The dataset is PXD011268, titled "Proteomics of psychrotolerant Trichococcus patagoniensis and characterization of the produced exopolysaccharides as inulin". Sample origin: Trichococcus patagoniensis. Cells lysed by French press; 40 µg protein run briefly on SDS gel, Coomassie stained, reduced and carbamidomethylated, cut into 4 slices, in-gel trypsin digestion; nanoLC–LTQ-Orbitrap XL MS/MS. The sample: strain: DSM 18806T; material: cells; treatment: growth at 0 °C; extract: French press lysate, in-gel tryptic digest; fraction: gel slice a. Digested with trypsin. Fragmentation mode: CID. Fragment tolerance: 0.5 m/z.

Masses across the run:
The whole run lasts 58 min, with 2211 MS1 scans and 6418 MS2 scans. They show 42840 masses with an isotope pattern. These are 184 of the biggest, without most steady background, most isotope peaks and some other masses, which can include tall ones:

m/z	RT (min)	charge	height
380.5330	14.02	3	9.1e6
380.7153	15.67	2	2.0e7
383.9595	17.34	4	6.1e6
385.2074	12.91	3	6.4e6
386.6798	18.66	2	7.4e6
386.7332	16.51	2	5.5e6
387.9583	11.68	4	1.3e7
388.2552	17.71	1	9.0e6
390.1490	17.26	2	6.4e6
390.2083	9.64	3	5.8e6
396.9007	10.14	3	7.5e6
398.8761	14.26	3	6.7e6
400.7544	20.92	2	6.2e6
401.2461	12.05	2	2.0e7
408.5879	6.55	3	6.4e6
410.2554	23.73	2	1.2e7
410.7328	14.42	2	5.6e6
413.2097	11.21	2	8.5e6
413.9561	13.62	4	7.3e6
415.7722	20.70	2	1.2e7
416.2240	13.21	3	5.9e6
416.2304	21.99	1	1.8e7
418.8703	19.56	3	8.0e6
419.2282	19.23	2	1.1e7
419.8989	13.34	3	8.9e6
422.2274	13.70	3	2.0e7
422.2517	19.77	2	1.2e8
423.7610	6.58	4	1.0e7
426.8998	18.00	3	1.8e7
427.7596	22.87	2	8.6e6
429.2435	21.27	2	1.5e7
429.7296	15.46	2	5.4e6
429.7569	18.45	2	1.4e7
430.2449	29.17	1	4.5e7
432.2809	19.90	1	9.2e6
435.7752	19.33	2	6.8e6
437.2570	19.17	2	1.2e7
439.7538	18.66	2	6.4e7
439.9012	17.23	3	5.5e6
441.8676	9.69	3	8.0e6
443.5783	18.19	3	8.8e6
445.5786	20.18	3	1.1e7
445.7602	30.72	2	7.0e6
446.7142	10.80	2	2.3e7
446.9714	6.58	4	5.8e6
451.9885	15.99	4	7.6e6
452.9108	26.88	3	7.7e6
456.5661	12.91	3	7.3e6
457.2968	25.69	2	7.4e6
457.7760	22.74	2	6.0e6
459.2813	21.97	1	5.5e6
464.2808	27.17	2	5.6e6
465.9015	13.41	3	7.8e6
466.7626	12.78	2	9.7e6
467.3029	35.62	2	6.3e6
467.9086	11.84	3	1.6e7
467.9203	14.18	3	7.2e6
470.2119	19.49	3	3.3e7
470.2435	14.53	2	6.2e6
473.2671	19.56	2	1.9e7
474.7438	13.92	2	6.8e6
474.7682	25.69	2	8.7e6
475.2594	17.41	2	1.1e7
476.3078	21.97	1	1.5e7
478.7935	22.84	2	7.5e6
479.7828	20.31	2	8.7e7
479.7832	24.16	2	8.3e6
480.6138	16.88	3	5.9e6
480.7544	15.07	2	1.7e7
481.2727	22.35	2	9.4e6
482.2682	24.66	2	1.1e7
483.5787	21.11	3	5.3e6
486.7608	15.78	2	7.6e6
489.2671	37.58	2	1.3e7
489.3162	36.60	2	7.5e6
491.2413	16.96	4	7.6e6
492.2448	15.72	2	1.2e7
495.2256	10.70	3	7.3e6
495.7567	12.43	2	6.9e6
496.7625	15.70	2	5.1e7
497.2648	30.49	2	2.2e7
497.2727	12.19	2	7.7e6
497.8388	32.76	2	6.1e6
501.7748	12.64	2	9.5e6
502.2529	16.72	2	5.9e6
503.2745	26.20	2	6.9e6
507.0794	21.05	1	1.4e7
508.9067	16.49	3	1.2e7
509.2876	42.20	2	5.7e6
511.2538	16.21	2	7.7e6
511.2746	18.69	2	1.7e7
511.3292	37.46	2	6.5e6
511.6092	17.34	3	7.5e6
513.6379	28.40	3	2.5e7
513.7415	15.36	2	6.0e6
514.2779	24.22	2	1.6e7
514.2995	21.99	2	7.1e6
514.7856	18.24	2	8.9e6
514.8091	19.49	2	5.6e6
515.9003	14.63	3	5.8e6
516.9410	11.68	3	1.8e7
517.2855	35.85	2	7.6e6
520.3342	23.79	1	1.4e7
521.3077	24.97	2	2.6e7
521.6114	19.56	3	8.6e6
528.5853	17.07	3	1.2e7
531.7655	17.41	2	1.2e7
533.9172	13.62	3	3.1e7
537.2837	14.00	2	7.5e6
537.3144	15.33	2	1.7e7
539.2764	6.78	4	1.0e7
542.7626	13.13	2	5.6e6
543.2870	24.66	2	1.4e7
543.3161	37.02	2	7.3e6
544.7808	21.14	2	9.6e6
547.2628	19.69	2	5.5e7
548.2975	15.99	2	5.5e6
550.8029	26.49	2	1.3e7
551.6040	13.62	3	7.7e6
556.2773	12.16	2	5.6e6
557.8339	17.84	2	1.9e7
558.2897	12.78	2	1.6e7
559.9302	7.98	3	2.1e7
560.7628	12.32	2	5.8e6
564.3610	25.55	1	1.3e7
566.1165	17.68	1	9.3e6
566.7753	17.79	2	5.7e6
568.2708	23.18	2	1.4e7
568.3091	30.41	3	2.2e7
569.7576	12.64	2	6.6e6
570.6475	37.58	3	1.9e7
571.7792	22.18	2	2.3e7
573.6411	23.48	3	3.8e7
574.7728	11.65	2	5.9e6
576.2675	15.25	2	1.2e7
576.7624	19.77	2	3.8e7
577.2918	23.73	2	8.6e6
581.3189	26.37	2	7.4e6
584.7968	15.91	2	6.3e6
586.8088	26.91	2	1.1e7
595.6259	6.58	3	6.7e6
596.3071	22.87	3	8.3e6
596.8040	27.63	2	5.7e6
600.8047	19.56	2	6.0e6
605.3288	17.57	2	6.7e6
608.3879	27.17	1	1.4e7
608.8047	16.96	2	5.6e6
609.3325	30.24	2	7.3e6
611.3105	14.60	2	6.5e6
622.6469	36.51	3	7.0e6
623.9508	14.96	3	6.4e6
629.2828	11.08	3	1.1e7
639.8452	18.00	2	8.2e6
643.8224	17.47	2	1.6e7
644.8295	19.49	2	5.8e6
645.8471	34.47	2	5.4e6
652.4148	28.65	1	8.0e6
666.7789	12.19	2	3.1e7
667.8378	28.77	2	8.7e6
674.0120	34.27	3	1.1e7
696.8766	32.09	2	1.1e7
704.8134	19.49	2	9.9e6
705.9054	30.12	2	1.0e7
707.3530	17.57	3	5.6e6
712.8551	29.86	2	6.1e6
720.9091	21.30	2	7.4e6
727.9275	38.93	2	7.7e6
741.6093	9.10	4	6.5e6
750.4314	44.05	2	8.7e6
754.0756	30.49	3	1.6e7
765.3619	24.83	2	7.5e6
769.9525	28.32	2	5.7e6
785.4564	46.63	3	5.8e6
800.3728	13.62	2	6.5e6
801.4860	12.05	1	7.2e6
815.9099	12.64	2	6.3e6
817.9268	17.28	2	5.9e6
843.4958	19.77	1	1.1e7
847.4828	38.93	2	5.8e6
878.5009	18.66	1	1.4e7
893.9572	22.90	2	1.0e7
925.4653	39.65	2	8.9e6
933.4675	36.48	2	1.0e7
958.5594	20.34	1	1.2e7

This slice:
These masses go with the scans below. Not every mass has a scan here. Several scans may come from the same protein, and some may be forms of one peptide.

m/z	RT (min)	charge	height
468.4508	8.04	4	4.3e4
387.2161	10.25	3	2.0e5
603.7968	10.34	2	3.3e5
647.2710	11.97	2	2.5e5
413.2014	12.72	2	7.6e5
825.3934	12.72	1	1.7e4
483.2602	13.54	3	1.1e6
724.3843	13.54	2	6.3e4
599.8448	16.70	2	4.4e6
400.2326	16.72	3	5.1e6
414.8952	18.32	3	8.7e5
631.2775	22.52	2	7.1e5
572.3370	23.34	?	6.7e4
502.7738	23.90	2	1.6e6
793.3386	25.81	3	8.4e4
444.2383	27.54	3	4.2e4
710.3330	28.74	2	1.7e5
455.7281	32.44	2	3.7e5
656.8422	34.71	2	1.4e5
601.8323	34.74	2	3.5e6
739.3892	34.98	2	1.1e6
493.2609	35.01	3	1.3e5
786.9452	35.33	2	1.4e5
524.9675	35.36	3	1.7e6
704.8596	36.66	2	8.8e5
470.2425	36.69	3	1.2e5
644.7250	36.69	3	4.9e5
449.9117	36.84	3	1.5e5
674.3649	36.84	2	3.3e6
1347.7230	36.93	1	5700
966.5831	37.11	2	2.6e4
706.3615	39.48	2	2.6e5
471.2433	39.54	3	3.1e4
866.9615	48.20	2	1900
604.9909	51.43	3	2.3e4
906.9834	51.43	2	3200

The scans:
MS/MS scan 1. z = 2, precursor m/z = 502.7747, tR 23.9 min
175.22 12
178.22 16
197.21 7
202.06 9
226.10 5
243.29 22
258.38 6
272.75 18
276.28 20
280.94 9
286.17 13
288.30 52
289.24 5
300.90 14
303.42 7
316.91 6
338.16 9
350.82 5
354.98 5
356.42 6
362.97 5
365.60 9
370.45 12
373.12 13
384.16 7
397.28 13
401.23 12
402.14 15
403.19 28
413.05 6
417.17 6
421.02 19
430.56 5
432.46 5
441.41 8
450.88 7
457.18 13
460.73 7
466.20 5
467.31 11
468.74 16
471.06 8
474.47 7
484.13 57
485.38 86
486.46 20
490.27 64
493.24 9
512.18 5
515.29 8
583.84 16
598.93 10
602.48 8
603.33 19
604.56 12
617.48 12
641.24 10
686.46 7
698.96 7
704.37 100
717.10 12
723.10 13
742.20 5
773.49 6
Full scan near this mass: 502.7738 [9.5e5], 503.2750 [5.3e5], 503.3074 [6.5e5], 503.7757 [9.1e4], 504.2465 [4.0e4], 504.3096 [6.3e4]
Fragment ions:
704.37	y6
490.27	y4
288.30	y2
403.19	y3
603.33	y5
402.14	b5
175.22	y1
202.06	b3
515.29	b6
686.46	y6-H2O
384.16	b5-H2O
Putative peptide: SGGVTISDLR
Estimated probability: 0.99
Source protein: Pyruvate-ferredoxin/flavodoxin oxidoreductase (C8U37_108128, A0A2T5IL92)

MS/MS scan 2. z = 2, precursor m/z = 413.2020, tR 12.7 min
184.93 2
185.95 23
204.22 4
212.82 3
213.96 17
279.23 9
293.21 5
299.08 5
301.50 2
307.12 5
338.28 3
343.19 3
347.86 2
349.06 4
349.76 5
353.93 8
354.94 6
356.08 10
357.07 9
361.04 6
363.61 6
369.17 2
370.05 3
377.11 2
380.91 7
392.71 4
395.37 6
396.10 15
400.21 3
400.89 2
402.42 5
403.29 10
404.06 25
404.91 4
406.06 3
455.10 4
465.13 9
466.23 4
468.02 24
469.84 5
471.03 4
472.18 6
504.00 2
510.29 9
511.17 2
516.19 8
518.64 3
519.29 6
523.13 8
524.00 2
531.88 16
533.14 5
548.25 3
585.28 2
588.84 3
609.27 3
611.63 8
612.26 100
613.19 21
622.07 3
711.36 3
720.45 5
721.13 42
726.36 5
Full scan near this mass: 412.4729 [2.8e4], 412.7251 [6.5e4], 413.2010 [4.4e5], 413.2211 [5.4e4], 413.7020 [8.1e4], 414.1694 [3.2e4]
Fragment ions:
612.26	y5
404.06	parent-H2O 2+
185.95	a2 or y2-H2O
613.19	y5 13C
213.96	b2
356.08	y6 2+
465.13	y4
361.04	b3
466.23	y4 13C
622.07	b5
Putative peptide: NVM(ox)NFGK
Estimated probability: 0.85
Source protein: ATP-dependent zinc metalloprotease FtsH (ftsH, A0A2T5IPB1)

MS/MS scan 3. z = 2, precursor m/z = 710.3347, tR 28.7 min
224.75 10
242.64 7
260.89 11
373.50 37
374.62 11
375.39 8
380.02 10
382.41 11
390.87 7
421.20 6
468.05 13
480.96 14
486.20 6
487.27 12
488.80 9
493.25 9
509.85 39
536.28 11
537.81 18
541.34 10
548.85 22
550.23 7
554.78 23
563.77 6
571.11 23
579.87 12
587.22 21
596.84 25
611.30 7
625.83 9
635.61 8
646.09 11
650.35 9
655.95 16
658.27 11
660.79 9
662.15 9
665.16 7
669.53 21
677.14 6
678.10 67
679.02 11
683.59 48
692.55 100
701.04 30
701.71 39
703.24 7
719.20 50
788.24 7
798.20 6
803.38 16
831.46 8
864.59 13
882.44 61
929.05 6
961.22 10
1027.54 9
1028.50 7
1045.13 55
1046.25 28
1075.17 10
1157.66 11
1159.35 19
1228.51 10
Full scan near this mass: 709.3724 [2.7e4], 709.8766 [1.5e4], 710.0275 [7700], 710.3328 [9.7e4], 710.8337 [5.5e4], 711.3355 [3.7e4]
Fragment ions:
882.44	y8
1045.13	y9
719.20	y7
1046.25	y9 13C
1159.35	y10
260.89	b2
662.15	y6
Putative peptide: LFNYYGATDAER
Estimated probability: 0.99
Source protein: Pyruvate-ferredoxin/flavodoxin oxidoreductase (C8U37_108128, A0A2T5IL92)

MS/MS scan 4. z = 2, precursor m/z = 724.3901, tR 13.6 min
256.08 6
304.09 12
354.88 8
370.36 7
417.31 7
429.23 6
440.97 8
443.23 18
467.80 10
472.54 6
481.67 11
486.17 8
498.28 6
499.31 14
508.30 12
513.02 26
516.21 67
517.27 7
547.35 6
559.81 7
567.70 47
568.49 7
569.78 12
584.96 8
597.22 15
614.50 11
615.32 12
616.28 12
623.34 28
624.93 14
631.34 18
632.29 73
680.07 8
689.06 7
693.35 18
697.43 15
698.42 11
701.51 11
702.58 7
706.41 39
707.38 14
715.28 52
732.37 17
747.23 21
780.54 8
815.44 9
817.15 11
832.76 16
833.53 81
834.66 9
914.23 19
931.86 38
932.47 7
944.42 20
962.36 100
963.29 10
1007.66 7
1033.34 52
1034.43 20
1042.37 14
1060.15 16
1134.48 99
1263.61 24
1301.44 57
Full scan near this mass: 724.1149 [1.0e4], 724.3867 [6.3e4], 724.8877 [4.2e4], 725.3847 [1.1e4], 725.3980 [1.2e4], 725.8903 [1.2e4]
Fragment ions:
962.36	y8
1134.48	y10
833.53	y7
632.29	y11 2+
516.21	y4
1301.44	b12
1033.34	y9
715.28	parent-H2O 2+
567.70	y10 2+
1263.61	y11
1034.43	y9 13C
944.42	y8-H2O
914.23	b9-H2O
631.34	y5
732.37	y6
597.22	b6-H2O
1042.37	b10-H2O
499.31	y4-NH3
615.32	b6
817.15	b8
481.67	y8 2+
963.29	y8 13C
834.66	y7 13C
815.44	y7-H2O
486.17	b5
370.36	y3-H2O
417.31	y7 2+
932.47	b9
689.06	y12 2+
498.28	y4-H2O
Putative peptide: ALETAETTDQKIK
Estimated probability: 0.99
Source protein: Pyruvate-ferredoxin/flavodoxin oxidoreductase (C8U37_108128, A0A2T5IL92)

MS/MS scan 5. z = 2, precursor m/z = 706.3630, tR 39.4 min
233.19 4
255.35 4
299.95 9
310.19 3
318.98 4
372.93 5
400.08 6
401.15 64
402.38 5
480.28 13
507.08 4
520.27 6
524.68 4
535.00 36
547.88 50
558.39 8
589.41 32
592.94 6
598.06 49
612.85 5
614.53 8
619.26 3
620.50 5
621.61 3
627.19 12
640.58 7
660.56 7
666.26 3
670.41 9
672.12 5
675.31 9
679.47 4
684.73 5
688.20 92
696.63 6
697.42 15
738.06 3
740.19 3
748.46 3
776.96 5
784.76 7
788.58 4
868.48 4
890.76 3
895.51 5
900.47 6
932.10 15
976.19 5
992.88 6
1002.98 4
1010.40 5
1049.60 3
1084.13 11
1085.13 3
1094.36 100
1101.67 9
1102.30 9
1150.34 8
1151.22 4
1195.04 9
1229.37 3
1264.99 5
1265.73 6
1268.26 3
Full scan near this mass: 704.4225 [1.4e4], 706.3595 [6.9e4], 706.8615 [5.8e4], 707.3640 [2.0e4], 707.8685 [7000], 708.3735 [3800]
Fragment ions:
1094.36	y9
547.88	y9 2+
598.06	y10 2+
697.42	parent-H2O 2+
932.10	b8
480.28	y4
627.19	y5
1102.30	b10
299.95	b3-H2O
672.12	b6
740.19	y6
Putative peptide: DTTPEQLFAVYK
Estimated probability: 0.99
Source protein: Pyruvate-ferredoxin/flavodoxin oxidoreductase (C8U37_108128, A0A2T5IL92)

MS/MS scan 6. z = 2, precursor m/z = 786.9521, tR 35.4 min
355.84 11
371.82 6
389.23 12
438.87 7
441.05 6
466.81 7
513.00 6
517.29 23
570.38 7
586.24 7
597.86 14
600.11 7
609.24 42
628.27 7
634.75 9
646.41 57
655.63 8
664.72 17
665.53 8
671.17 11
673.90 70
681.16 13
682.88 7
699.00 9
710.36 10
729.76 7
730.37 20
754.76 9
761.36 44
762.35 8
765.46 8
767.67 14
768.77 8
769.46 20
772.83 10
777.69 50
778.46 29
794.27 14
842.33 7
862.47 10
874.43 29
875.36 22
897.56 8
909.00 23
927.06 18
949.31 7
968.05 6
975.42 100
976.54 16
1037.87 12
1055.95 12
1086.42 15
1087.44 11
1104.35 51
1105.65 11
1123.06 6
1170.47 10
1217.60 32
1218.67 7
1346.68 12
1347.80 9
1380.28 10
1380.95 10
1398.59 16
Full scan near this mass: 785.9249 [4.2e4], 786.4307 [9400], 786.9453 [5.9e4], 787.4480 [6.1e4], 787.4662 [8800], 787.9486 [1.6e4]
Fragment ions:
975.42	y8
673.90	y11 2+
646.41	y5
1104.35	y9
777.69	parent-H2O 2+
761.36	y6
609.24	y10 2+
1217.60	y10
874.43	y7
517.29	y4
730.37	y12 2+
1398.59	b12
976.54	y8 13C
1086.42	y9-H2O
794.27	b7-H2O
681.16	b6-H2O
389.23	y3
1346.68	y11
1087.44	y9-H2O 13C
1347.80	y11 13C
762.35	y6 13C
570.38	a5
1218.67	y10 13C
628.27	y5-H2O
441.05	a4
Putative peptide: LLELETLDEKTIR
Estimated probability: 0.99
Source protein: ATP-dependent zinc metalloprotease FtsH (ftsH, A0A2T5IPB1)

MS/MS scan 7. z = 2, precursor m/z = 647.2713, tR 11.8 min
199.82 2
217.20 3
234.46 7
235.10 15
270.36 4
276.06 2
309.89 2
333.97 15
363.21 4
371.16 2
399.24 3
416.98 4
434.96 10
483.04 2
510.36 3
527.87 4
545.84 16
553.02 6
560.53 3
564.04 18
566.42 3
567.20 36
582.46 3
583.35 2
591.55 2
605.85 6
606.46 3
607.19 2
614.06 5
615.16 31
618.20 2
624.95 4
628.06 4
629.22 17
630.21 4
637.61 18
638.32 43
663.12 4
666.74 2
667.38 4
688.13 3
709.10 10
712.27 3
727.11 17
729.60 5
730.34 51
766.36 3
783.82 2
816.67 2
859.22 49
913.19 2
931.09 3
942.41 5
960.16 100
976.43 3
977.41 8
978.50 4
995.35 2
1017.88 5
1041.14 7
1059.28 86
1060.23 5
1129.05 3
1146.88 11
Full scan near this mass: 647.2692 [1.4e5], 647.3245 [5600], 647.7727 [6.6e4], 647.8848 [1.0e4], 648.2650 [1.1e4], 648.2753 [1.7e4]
Fragment ions:
960.16	y8
1059.28	y9
730.34	y6
859.22	y7
638.32	parent-H2O 2+
567.20	y5
564.04	b5
727.11	b6
545.84	b5-H2O
333.97	b3
235.10	b2
709.10	b6-H2O
434.96	b4
1060.23	y9 13C
416.98	b4-H2O
363.21	y3
712.27	y6-H2O
931.09	b8
913.19	b8-H2O
276.06	y2
Putative peptide: SM(ox)VTEYGM(ox)SEK
Estimated probability: 0.99
Source protein: ATP-dependent zinc metalloprotease FtsH (ftsH, A0A2T5IPB1)

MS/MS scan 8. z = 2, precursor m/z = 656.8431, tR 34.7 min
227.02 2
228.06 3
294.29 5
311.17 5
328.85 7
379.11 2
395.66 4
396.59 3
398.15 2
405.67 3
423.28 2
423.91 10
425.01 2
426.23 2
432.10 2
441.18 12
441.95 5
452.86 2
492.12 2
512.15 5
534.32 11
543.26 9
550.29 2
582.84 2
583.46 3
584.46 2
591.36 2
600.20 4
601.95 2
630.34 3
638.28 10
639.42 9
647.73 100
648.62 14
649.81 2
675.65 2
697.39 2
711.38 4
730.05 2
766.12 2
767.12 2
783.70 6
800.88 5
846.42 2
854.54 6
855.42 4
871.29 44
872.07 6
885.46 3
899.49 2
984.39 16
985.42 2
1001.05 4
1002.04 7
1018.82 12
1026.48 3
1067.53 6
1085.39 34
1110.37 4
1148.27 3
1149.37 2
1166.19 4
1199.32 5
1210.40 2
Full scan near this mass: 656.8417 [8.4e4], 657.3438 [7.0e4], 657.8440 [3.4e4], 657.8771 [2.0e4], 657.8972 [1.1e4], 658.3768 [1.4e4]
Fragment ions:
647.73	parent-H2O 2+
871.29	y7
1085.39	y9
984.39	y8
441.18	y3
534.32	y9-H2O 2+
423.91	b4-H2O or y3-NH3
543.26	y9 2+
328.85	b3
1067.53	y9-H2O
512.15	y4
1199.32	y10
311.17	b3-H2O
600.20	y10 2+
711.38	y6
228.06	b2
985.42	y8 13C
Putative peptide: INTIC(cam)QAAFFK
Estimated probability: 0.99
Source protein: Pyruvate-ferredoxin/flavodoxin oxidoreductase (C8U37_108128, A0A2T5IL92)

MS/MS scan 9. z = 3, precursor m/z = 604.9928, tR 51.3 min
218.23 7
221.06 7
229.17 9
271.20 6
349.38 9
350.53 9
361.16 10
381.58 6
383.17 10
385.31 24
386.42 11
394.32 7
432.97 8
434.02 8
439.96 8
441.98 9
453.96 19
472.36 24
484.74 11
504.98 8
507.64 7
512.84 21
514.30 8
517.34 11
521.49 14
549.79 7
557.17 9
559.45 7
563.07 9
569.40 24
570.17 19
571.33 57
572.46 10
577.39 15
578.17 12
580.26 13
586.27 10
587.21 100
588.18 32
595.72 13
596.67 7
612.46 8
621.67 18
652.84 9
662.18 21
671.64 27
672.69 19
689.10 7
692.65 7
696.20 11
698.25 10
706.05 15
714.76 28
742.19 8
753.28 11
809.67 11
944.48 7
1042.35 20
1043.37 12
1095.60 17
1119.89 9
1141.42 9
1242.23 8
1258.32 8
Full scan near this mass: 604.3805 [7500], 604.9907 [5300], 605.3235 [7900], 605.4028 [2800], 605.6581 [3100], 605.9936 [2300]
Fragment ions:
571.33	y5 or b9 2+
714.76	b12 2+
671.64	b11 2+
472.36	y4
385.31	y3
512.84	b8-H2O 2+
1042.35	b8
706.05	b12-H2O 2+
1043.37	b8 13C
1141.42	b9
434.02	y8-H2O 2+
Putative peptide: M(ox)YDFLDKLVTVSLPR
Estimated probability: 0.90
Source protein: Large ribosomal subunit protein uL5 (rplE, A0A2T5IP92)

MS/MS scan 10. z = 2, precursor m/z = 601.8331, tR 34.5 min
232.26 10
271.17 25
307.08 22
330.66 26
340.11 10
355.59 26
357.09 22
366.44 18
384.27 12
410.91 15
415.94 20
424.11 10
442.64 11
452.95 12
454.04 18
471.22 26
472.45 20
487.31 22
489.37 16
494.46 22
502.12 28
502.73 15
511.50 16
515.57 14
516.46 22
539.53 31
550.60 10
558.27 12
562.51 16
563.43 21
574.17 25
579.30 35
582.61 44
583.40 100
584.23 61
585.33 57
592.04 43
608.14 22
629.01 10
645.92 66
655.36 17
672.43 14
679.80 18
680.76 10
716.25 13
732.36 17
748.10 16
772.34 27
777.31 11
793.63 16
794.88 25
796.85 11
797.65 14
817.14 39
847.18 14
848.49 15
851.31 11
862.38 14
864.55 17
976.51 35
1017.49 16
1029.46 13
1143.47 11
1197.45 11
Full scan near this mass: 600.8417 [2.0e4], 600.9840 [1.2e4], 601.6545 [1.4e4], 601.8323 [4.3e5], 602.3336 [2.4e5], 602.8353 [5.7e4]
Fragment ions: none
Putative peptide: not identified

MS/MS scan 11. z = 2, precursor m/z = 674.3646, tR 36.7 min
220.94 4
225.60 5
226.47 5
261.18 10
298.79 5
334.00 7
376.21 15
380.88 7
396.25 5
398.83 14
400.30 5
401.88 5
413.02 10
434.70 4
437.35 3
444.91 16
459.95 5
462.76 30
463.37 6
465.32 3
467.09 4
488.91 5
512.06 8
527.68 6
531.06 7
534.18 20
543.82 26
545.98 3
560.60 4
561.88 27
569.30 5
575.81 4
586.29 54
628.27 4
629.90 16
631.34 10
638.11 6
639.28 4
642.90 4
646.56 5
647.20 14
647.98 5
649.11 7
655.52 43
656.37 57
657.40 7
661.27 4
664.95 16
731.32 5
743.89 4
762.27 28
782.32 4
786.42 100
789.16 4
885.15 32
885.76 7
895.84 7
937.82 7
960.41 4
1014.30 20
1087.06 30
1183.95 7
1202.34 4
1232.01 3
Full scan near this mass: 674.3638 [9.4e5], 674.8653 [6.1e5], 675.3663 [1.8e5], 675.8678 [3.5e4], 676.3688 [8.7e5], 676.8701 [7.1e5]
Fragment ions:
786.42	y7
586.29	y5
885.15	y8
762.27	b7
1014.30	y9
534.18	a5
444.91	b4-H2O
376.21	y3
647.20	a6
261.18	y2
334.00	b3
569.30	y5-NH3
220.94	b2
Putative peptide: YGLEVLSPIDNK
Estimated probability: 0.99
Source protein: Isoleucine--tRNA ligase (ileS, A0A2T5IR36)

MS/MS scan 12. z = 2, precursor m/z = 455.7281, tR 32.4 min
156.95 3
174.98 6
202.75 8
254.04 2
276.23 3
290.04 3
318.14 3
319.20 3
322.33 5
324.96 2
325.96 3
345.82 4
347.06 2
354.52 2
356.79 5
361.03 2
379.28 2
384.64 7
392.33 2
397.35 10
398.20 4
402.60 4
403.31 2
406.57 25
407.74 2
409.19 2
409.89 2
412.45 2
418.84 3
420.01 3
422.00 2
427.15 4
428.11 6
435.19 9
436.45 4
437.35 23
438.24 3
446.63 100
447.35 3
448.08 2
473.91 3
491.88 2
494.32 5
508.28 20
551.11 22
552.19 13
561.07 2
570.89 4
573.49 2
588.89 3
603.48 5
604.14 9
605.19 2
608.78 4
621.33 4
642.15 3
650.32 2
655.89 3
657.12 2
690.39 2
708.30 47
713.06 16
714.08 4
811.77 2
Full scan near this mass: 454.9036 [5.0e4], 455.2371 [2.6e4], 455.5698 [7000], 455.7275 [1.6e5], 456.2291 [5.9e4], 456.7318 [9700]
Fragment ions:
446.63	parent-H2O 2+
708.30	y6
437.35	y3
508.28	y4
322.33	y2
621.33	y5
438.24	y3 13C
290.04	b3
Putative peptide: AMSLADFR
Estimated probability: 0.99
Source protein: Isoleucine--tRNA ligase (ileS, A0A2T5IR36)

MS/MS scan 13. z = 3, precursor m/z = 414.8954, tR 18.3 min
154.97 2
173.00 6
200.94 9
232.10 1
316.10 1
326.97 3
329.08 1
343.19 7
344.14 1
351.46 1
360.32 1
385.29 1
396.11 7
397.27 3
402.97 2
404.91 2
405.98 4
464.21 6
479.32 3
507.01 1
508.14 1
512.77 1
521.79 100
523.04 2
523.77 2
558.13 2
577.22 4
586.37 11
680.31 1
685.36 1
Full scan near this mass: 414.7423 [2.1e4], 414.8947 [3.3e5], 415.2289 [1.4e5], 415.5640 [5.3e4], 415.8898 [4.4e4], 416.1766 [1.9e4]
Fragment ions:
521.79	y9 2+
586.37	y10 2+
200.94	b2
343.19	y6 2+
173.00	a2
464.21	y8 2+
577.22	y10-H2O 2+
Putative peptide: AEDLETRLPAK
Estimated probability: 0.99
Source protein: Pyruvate-ferredoxin/flavodoxin oxidoreductase (C8U37_108128, A0A2T5IL92)

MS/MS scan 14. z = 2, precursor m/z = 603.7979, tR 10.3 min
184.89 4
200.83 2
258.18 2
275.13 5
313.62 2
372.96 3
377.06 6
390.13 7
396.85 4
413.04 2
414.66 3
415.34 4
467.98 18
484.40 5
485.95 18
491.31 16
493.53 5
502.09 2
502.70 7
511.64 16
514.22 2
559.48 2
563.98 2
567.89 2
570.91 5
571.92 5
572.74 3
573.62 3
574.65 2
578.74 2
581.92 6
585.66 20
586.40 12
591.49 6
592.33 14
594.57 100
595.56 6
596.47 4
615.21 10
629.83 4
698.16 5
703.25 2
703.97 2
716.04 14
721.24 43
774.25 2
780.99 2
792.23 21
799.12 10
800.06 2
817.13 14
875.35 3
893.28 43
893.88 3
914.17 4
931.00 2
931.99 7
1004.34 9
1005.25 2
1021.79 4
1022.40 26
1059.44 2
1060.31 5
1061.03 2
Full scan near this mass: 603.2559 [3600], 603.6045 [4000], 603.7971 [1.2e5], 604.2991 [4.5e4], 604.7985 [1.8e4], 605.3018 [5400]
Against scan 4, this peptide measures about 241.18 Da lighter. Shared peaks include scan 4's b5, b6 and b8. Moved by the same mass: scan 4's b12 to 1060.31 (b10 here), y4 to 275.13 (y2 here), y5 to 390.13 (y3 here), y6 to 491.31 (y4 here), y7 to 592.33 (y5 here).
Fragment ions:
594.57	parent-H2O 2+
721.24	y6
893.28	y8
1022.40	y9
792.23	y7
467.98	b5-H2O
485.95	b5
511.64	y9 2+
491.31	y4
592.33	y5
716.04	b7
817.13	b8
799.12	b8-H2O
615.21	b6
1004.34	y9-H2O
390.13	y3
275.13	y2
1060.31	b10
698.16	b7-H2O
184.89	b2
875.35	y8-H2O
258.18	y2-NH3
1005.25	y9-H2O 13C
800.06	b8-H2O 13C
774.25	y7-H2O
703.25	y6-H2O
Putative peptide: ALETAETTDQK
Estimated probability: 0.99
Source protein: Pyruvate-ferredoxin/flavodoxin oxidoreductase (C8U37_108128, A0A2T5IL92)

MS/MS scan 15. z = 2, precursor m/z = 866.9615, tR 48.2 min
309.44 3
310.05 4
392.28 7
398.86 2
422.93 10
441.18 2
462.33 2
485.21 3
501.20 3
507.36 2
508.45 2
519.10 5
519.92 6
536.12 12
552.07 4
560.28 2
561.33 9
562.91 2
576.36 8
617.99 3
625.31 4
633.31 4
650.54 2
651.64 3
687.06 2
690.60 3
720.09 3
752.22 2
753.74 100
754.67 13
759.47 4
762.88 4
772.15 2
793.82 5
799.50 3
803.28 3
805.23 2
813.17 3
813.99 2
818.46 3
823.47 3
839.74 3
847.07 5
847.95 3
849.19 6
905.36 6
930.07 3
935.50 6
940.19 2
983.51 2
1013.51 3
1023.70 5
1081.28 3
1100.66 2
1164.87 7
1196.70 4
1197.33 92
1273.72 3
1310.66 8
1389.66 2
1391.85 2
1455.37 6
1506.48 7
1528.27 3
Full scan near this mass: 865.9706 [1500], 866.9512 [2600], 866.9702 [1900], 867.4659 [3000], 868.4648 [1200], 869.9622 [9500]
Fragment ions:
753.74	y13 2+
1197.33	y10
536.12	b5
422.93	b4 or y3-H2O
1310.66	y11
1506.48	y13
1455.37	b13
633.31	b6
552.07	y4-NH3
Putative peptide: ILPVIPAEEAMQYMK
Estimated probability: 0.98
Source protein: Pyruvate-ferredoxin/flavodoxin oxidoreductase (C8U37_108128, A0A2T5IL92)

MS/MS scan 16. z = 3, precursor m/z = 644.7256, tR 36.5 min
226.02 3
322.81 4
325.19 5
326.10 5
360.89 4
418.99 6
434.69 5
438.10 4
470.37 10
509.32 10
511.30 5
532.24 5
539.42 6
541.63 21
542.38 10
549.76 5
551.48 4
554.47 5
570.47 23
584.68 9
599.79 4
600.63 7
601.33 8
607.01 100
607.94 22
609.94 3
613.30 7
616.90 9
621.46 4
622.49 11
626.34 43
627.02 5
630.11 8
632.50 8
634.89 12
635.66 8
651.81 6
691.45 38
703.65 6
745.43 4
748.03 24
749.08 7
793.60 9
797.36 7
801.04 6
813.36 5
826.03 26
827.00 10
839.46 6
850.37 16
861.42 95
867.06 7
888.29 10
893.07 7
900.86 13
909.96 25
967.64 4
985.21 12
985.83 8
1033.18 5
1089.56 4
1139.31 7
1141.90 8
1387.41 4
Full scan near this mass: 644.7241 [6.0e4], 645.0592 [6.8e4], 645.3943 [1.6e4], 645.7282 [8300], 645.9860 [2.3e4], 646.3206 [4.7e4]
Fragment ions:
607.01	y19 3+
861.42	y18 2+
626.34	y13-NH3 2+ or y13-H2O 2+
691.45	y14 2+
826.03	y17 2+
909.96	y19 2+
748.03	y15 2+
570.47	y12 2+
541.63	y11 2+
850.37	b9
900.86	y19-H2O 2+
634.89	y13 2+
888.29	y9
793.60	b8
797.36	y16 2+
813.36	y8-H2O
438.10	b5
Putative peptide: IPAGVLLEGPPGTGKTLLAK
Estimated probability: 0.99
Source protein: ATP-dependent zinc metalloprotease FtsH (ftsH, A0A2T5IPB1)

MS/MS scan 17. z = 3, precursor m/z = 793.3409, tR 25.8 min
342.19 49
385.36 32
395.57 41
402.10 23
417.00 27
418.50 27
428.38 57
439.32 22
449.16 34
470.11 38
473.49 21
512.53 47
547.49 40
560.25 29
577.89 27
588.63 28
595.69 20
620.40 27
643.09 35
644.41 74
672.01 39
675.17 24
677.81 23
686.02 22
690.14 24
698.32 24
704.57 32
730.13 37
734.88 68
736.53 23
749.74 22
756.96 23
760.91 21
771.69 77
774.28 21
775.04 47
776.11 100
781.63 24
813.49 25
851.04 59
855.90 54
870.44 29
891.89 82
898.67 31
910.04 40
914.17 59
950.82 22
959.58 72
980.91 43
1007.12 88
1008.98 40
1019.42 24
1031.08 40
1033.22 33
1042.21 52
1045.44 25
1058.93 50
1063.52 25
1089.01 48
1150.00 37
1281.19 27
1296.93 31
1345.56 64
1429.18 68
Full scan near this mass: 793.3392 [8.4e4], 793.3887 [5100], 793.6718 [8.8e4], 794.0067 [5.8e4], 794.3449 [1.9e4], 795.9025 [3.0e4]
Fragment ions:
734.88	y13 2+
643.09	y11 2+
560.25	b5-H2O
749.74	b14 2+
Putative peptide: SLFETGQM(ox)PSDSNSEEYPSEK
Estimated probability: 0.50
Source protein: ATP-dependent zinc metalloprotease FtsH (ftsH, A0A2T5IPB1), if the peptide is right

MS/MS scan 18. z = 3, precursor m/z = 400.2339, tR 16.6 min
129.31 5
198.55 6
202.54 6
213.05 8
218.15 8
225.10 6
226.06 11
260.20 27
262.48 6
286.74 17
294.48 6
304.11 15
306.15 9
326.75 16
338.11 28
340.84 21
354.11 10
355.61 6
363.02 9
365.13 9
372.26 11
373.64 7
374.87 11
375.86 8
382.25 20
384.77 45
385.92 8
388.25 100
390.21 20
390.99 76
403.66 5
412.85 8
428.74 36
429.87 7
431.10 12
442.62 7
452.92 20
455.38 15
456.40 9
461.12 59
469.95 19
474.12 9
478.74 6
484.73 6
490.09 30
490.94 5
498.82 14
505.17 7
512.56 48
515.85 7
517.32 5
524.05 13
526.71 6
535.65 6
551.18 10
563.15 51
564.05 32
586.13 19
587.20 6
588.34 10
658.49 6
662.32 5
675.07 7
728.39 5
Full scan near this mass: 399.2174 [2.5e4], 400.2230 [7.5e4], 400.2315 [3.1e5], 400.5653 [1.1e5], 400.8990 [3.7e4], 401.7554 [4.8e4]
Fragment ions:
461.12	b9-H2O 2+
338.11	y6 2+
452.92	b4
524.05	b5
374.87	y3
354.11	b7-H2O 2+
363.02	b7 2+
306.15	b6 2+
474.12	y4
412.85	b8 2+
675.07	y6
373.64	y7 2+
526.71	b10 2+
294.48	y5 2+
478.74	y9 2+
262.48	b5 2+
Putative peptide: NKPLASNVDLK
Estimated probability: 0.99
Source protein: ATP-dependent zinc metalloprotease FtsH (ftsH, A0A2T5IPB1)

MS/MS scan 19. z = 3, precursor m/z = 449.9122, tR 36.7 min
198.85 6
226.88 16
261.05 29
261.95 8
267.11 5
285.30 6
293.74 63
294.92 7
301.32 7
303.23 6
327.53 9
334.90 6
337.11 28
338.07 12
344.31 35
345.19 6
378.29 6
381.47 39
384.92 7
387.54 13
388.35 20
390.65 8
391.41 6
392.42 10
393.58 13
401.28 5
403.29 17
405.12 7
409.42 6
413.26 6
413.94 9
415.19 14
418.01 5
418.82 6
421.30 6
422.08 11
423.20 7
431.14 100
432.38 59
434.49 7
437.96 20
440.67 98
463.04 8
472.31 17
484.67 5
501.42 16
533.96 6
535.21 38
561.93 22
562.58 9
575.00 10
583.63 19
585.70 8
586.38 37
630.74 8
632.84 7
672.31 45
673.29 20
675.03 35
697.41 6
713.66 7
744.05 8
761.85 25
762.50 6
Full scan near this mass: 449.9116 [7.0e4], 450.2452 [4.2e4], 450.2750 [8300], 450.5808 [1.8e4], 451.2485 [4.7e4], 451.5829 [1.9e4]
Same neutral mass as scan 11, at another charge and at about the same time. Recurring here: scan 11's b7, y2 and y5.
Fragment ions:
293.74	y5 2+
381.47	b7 2+
535.21	b10-H2O 2+
586.38	y5
261.05	y2
337.11	y6 2+
393.58	y7 2+
463.04	b4
762.50	b7
Putative peptide: YGLEVLSPIDNK
Estimated probability: 0.90
Source protein: Isoleucine--tRNA ligase (ileS, A0A2T5IR36)

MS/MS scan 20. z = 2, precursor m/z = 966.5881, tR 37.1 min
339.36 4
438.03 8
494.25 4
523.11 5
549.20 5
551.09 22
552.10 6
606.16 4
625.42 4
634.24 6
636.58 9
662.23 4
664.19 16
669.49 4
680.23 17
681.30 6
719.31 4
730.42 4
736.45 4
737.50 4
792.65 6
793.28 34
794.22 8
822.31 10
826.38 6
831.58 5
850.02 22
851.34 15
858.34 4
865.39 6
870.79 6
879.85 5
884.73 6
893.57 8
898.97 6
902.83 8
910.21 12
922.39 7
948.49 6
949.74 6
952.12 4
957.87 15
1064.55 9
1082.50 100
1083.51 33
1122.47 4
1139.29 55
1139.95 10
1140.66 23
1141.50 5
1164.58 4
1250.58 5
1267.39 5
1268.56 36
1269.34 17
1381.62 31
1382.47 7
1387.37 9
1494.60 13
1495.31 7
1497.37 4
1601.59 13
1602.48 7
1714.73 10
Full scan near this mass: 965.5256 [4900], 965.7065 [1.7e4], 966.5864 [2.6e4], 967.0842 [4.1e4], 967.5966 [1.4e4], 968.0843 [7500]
Same neutral mass as scan 16, in a different charge state. Recurring here: scan 16's b5, b8, b9 and y19 2+.
Fragment ions:
1082.50	y11
1139.29	y12
1268.56	y13
793.28	b8
1083.51	y11 13C
1381.62	y14
551.09	b6
850.02	b9
664.19	b7
1601.59	b17
1494.60	y15
910.21	y19 2+
1714.73	b18
822.31	a9
1387.37	b15
1064.55	y11-H2O
438.03	b5
794.22	b8 13C
1382.47	y14 13C
1602.48	b17 13C
552.10	b6 13C
1250.58	y13-H2O
523.11	a6
730.42	y7
1122.47	y12-NH3
Putative peptide: IPAGVLLEGPPGTGKTLLAK
Estimated probability: 0.99
Source protein: ATP-dependent zinc metalloprotease FtsH (ftsH, A0A2T5IPB1)

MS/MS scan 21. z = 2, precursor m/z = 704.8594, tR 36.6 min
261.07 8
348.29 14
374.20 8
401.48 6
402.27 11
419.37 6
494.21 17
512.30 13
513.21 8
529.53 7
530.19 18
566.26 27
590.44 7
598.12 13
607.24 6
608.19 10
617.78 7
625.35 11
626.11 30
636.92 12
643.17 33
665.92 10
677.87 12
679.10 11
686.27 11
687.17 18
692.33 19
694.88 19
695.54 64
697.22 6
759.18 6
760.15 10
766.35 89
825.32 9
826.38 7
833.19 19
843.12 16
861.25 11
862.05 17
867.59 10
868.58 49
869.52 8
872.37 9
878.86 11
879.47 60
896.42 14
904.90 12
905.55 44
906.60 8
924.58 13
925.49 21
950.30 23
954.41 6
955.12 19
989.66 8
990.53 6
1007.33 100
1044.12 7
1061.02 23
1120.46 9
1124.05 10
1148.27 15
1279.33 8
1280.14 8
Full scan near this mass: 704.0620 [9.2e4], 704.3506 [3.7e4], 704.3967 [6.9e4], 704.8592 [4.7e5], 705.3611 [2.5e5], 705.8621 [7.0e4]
Fragment ions:
1007.33	y11
766.35	y8
879.47	y9
643.17	b7
626.11	b7-NH3
566.26	y6
950.30	y10
530.19	b6
843.12	b9
1148.27	b12
348.29	y7 2+ or y4
512.30	b6-H2O
402.27	b4
625.35	b7-H2O
861.25	y9-H2O
825.32	b9-H2O
1120.46	y12
374.20	a4
617.78	y13 2+
697.22	b8-NH3
Putative peptide: SSNLGAIAEFASGGK
Estimated probability: 0.99
Source protein: Pyruvate-ferredoxin/flavodoxin oxidoreductase (C8U37_108128, A0A2T5IL92)

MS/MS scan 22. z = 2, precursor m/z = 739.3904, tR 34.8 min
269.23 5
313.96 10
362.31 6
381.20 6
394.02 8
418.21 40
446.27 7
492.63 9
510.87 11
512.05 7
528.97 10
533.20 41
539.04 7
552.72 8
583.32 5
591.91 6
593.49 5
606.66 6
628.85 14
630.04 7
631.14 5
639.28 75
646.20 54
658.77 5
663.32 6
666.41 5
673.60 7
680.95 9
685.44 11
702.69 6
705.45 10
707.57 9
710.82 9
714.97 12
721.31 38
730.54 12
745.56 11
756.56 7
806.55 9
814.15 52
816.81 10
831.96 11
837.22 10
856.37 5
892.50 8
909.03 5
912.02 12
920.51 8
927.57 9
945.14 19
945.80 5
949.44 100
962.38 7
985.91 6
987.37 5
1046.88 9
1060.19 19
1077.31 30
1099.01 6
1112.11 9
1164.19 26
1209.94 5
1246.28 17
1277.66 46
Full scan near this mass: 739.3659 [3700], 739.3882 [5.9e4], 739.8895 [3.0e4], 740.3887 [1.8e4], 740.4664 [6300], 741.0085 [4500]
Fragment ions:
949.44	y9
639.28	y12 2+
646.20	y6
814.15	b8-H2O
1277.66	y12
533.20	y5
418.21	y4
1077.31	y10
1164.19	y11
1060.19	b10 or y10-NH3
945.14	b9
1246.28	b12
510.87	b5-H2O
313.96	b3
528.97	b5
539.04	y10 2+
Putative peptide: TVLSQGFVLDGEGR
Estimated probability: 0.99
Source protein: Isoleucine--tRNA ligase (ileS, A0A2T5IR36)

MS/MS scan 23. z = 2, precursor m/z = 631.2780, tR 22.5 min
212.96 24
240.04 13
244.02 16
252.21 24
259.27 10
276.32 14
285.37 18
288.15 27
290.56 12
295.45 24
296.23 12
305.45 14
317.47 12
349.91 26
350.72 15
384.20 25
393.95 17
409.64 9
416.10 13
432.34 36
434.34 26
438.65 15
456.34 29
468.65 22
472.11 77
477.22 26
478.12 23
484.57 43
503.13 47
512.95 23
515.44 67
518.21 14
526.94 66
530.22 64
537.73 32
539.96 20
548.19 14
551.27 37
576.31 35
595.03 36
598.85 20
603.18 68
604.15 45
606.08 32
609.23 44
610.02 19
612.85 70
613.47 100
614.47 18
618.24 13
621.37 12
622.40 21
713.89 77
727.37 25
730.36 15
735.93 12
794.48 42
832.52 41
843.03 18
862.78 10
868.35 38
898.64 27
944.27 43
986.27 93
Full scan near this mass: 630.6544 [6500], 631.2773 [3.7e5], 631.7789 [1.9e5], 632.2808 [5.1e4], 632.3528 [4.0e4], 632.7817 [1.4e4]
Fragment ions:
986.27	b9
944.27	y8
551.27	y5
622.40	parent-H2O 2+
548.19	b5
Putative peptide: SMVTEYGMSEK
Estimated probability: 0.95
Source protein: ATP-dependent zinc metalloprotease FtsH (ftsH, A0A2T5IPB1)

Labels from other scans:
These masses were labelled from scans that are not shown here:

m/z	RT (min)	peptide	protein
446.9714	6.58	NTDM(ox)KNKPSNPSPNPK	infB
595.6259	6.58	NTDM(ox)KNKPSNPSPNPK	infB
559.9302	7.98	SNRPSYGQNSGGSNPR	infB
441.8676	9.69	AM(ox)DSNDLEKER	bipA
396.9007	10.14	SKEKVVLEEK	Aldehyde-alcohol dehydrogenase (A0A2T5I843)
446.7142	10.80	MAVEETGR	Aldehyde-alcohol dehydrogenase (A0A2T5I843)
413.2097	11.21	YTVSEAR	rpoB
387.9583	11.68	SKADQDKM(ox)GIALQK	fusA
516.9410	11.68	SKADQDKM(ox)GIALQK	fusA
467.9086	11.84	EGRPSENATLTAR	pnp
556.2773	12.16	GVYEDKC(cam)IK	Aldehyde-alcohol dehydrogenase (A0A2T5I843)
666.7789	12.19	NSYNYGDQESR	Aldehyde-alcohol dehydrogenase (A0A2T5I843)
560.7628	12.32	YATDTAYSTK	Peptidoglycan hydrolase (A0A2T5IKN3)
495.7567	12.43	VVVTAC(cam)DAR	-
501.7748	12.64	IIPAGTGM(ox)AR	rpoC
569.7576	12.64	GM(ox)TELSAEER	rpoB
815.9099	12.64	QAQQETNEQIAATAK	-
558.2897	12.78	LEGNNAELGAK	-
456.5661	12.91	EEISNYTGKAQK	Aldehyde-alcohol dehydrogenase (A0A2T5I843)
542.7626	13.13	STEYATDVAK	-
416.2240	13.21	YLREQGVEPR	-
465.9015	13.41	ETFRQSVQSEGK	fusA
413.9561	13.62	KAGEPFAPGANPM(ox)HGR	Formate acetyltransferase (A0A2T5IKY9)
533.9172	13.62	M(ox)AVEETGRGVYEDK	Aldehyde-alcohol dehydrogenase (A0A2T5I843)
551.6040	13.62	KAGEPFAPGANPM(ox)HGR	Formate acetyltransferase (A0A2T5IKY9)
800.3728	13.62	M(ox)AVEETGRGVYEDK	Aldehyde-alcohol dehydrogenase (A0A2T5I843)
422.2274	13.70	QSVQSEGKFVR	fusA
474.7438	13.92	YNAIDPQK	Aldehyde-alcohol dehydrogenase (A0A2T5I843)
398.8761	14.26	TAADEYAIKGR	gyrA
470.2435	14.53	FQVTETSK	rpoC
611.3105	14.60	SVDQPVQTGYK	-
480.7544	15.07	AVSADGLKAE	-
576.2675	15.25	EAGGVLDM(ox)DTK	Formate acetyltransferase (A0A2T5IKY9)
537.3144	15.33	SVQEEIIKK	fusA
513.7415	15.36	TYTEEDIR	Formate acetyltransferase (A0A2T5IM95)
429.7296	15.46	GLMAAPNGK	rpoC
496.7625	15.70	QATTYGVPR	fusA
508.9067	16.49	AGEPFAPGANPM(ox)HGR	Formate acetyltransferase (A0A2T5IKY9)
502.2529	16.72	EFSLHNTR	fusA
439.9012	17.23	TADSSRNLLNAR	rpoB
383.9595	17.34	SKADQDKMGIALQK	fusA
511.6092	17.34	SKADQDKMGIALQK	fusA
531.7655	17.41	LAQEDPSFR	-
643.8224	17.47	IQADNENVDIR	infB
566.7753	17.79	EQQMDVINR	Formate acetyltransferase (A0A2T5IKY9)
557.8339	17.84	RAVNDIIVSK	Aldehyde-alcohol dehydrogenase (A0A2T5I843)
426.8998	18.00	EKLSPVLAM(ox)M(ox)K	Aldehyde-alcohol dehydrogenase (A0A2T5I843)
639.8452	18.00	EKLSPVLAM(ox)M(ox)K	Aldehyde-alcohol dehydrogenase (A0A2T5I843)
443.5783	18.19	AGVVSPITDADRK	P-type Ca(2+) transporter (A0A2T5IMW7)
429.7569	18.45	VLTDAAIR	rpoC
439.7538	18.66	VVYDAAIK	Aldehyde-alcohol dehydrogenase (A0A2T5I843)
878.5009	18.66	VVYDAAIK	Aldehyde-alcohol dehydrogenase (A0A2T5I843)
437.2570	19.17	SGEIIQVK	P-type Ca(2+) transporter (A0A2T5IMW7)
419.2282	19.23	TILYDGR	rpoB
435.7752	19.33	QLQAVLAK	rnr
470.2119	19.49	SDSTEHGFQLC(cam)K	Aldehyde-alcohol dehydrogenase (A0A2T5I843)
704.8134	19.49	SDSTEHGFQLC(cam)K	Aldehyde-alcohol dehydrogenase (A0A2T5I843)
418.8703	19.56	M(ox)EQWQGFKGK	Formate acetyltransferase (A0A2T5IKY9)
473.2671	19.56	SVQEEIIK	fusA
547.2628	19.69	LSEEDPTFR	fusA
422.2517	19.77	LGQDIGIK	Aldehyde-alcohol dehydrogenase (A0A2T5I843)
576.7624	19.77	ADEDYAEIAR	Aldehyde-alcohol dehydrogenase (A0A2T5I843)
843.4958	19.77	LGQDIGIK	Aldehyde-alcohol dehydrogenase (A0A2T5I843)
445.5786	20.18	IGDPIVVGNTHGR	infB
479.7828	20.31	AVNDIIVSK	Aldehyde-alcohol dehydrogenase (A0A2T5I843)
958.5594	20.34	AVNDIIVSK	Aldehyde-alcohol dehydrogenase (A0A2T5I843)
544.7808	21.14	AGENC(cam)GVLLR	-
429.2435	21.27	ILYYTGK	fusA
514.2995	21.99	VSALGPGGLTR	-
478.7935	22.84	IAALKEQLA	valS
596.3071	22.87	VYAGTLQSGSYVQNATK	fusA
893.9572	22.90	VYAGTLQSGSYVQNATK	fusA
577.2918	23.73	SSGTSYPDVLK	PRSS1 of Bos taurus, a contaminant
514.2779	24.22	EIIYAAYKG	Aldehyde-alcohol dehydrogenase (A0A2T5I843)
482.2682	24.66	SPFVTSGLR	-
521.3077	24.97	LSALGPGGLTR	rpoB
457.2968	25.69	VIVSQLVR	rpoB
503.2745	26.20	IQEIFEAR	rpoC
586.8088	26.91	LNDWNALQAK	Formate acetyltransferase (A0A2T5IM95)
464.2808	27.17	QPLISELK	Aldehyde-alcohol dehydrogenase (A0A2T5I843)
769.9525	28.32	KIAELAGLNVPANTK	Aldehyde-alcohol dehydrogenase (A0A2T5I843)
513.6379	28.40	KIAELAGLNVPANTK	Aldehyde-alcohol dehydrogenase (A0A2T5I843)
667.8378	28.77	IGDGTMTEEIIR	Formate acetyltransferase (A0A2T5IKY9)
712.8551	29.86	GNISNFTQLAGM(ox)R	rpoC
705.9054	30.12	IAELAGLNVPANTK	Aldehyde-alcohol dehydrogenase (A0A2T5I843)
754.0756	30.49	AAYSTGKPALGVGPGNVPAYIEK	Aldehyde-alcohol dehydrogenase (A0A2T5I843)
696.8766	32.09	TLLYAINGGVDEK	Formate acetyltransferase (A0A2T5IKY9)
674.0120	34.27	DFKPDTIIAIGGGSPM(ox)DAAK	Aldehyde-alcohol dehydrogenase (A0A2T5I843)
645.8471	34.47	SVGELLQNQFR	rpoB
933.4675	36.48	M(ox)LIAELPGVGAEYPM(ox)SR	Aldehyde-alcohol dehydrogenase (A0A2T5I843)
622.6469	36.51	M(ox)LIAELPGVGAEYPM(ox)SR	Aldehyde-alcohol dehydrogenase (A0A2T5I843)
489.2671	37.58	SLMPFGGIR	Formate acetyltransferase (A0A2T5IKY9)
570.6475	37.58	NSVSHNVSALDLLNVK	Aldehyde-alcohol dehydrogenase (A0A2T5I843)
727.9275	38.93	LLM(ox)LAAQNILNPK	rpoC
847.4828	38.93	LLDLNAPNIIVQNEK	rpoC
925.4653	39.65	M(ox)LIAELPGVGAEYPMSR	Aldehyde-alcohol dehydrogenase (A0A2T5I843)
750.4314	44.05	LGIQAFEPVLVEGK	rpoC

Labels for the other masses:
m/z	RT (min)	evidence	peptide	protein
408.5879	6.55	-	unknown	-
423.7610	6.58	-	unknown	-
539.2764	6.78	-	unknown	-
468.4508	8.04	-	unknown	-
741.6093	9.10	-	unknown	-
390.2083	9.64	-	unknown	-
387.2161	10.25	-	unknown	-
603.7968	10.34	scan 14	ALETAETTDQK	Pyruvate-ferredoxin/flavodoxin oxidoreductase (A0A2T5IL92)
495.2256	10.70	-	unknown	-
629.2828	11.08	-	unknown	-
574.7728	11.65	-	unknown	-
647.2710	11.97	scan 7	SM(ox)VTEYGM(ox)SEK	ftsH
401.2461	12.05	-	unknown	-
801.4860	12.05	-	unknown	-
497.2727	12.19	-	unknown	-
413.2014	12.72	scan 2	NVM(ox)NFGK	ftsH
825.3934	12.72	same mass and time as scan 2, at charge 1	NVM(ox)NFGK	ftsH
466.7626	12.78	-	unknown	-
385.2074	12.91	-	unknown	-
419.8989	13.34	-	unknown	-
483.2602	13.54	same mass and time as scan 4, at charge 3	ALETAETTDQKIK	Pyruvate-ferredoxin/flavodoxin oxidoreductase (A0A2T5IL92)
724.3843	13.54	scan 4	ALETAETTDQKIK	Pyruvate-ferredoxin/flavodoxin oxidoreductase (A0A2T5IL92)
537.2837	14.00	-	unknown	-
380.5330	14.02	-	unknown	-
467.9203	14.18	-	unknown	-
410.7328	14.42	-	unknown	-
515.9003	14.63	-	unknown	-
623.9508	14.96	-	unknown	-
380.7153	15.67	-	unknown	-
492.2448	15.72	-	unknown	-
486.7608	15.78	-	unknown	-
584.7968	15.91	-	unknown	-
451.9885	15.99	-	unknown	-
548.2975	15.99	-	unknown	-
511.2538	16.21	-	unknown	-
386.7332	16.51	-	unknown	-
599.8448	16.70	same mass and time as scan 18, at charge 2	NKPLASNVDLK	ftsH
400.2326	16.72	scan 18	NKPLASNVDLK	ftsH
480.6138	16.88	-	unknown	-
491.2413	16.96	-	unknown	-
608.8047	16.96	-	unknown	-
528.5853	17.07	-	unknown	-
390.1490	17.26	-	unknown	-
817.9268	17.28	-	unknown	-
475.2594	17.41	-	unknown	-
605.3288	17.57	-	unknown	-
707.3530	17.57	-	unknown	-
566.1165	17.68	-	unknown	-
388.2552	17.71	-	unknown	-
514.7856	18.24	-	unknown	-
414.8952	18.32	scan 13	AEDLETRLPAK	Pyruvate-ferredoxin/flavodoxin oxidoreductase (A0A2T5IL92)
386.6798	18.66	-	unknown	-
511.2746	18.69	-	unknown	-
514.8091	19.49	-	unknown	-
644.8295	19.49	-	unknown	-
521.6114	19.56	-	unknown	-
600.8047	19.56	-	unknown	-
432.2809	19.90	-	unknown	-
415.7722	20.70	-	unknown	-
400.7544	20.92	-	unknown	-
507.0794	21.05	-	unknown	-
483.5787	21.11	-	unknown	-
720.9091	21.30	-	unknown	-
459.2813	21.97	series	likely a PEG-type polymer or detergent, in a series 44.026 Da apart in neutral mass	-
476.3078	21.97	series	likely a PEG-type polymer or detergent, in a series 44.026 Da apart in neutral mass	-
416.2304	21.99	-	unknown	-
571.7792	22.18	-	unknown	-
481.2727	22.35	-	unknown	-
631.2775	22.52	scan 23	SMVTEYGMSEK	ftsH
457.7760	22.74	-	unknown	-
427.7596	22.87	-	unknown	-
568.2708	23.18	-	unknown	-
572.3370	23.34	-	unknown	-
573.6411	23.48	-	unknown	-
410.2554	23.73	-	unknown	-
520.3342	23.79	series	likely a PEG-type polymer or detergent, in a series 44.026 Da apart in neutral mass	-
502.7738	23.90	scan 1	SGGVTISDLR	Pyruvate-ferredoxin/flavodoxin oxidoreductase (A0A2T5IL92)
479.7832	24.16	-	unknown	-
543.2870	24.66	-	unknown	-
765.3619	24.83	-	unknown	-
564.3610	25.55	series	likely a PEG-type polymer or detergent, in a series 44.026 Da apart in neutral mass	-
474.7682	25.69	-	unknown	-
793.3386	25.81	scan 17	SLFETGQM(ox)PSDSNSEEYPSEK (only a guess)	ftsH, if the peptide is right
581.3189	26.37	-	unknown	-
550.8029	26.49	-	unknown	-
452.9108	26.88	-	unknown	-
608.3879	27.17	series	likely a PEG-type polymer or detergent, in a series 44.026 Da apart in neutral mass	-
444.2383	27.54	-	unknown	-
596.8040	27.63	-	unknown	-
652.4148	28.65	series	likely a PEG-type polymer or detergent, in a series 44.026 Da apart in neutral mass	-
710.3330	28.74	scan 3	LFNYYGATDAER	Pyruvate-ferredoxin/flavodoxin oxidoreductase (A0A2T5IL92)
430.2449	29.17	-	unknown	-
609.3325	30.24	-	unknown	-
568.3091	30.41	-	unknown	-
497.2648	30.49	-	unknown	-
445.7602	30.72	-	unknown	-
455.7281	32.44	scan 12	AMSLADFR	ileS
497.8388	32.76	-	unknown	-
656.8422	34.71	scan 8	INTIC(cam)QAAFFK	Pyruvate-ferredoxin/flavodoxin oxidoreductase (A0A2T5IL92)
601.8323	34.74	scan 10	unknown	-
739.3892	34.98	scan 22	TVLSQGFVLDGEGR	ileS
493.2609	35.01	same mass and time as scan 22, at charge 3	TVLSQGFVLDGEGR	ileS
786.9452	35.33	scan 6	LLELETLDEKTIR	ftsH
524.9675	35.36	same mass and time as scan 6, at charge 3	LLELETLDEKTIR	ftsH
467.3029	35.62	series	likely a PEG-type polymer or detergent, in a series 44.026 Da apart in neutral mass	-
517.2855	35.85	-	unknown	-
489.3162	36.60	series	likely a PEG-type polymer or detergent, in a series 44.026 Da apart in neutral mass	-
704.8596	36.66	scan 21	SSNLGAIAEFASGGK	Pyruvate-ferredoxin/flavodoxin oxidoreductase (A0A2T5IL92)
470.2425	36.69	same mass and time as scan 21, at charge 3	SSNLGAIAEFASGGK	Pyruvate-ferredoxin/flavodoxin oxidoreductase (A0A2T5IL92)
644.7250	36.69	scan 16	IPAGVLLEGPPGTGKTLLAK	ftsH
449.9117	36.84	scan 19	YGLEVLSPIDNK	ileS
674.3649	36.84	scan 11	YGLEVLSPIDNK	ileS
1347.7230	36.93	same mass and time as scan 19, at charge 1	YGLEVLSPIDNK	ileS
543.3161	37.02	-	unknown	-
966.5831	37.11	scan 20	IPAGVLLEGPPGTGKTLLAK	ftsH
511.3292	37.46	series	likely a PEG-type polymer or detergent, in a series 44.026 Da apart in neutral mass	-
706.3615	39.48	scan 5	DTTPEQLFAVYK	Pyruvate-ferredoxin/flavodoxin oxidoreductase (A0A2T5IL92)
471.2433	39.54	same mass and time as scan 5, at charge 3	DTTPEQLFAVYK	Pyruvate-ferredoxin/flavodoxin oxidoreductase (A0A2T5IL92)
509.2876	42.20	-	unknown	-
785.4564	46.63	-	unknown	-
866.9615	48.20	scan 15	ILPVIPAEEAMQYMK	Pyruvate-ferredoxin/flavodoxin oxidoreductase (A0A2T5IL92)
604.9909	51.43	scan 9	M(ox)YDFLDKLVTVSLPR	rplE
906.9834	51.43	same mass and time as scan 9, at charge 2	M(ox)YDFLDKLVTVSLPR	rplE

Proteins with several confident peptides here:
- Scans 1, 3, 4, 5, 8, 13, 14, 15 and 21: 9 peptides of Pyruvate-ferredoxin/flavodoxin oxidoreductase (C8U37_108128, A0A2T5IL92). These scans cover residues 262-273, 370-381, 461-470, 519-529, 559-584, 933-945 and 1010-1024 of its 1179 residues.
- Scans 2, 6, 7, 16, 18, 20 and 23: 5 peptides of ATP-dependent zinc metalloprotease FtsH (ftsH, A0A2T5IPB1). These scans cover residues 169-175, 223-242, 376-386, 539-549 and 614-626 of its 703 residues. Scan 17 may belong here too.
- Scans 11, 12, 19 and 22: 3 peptides of Isoleucine--tRNA ligase (ileS, A0A2T5IR36). These scans cover residues 114-121, 339-350 and 579-592 of its 926 residues.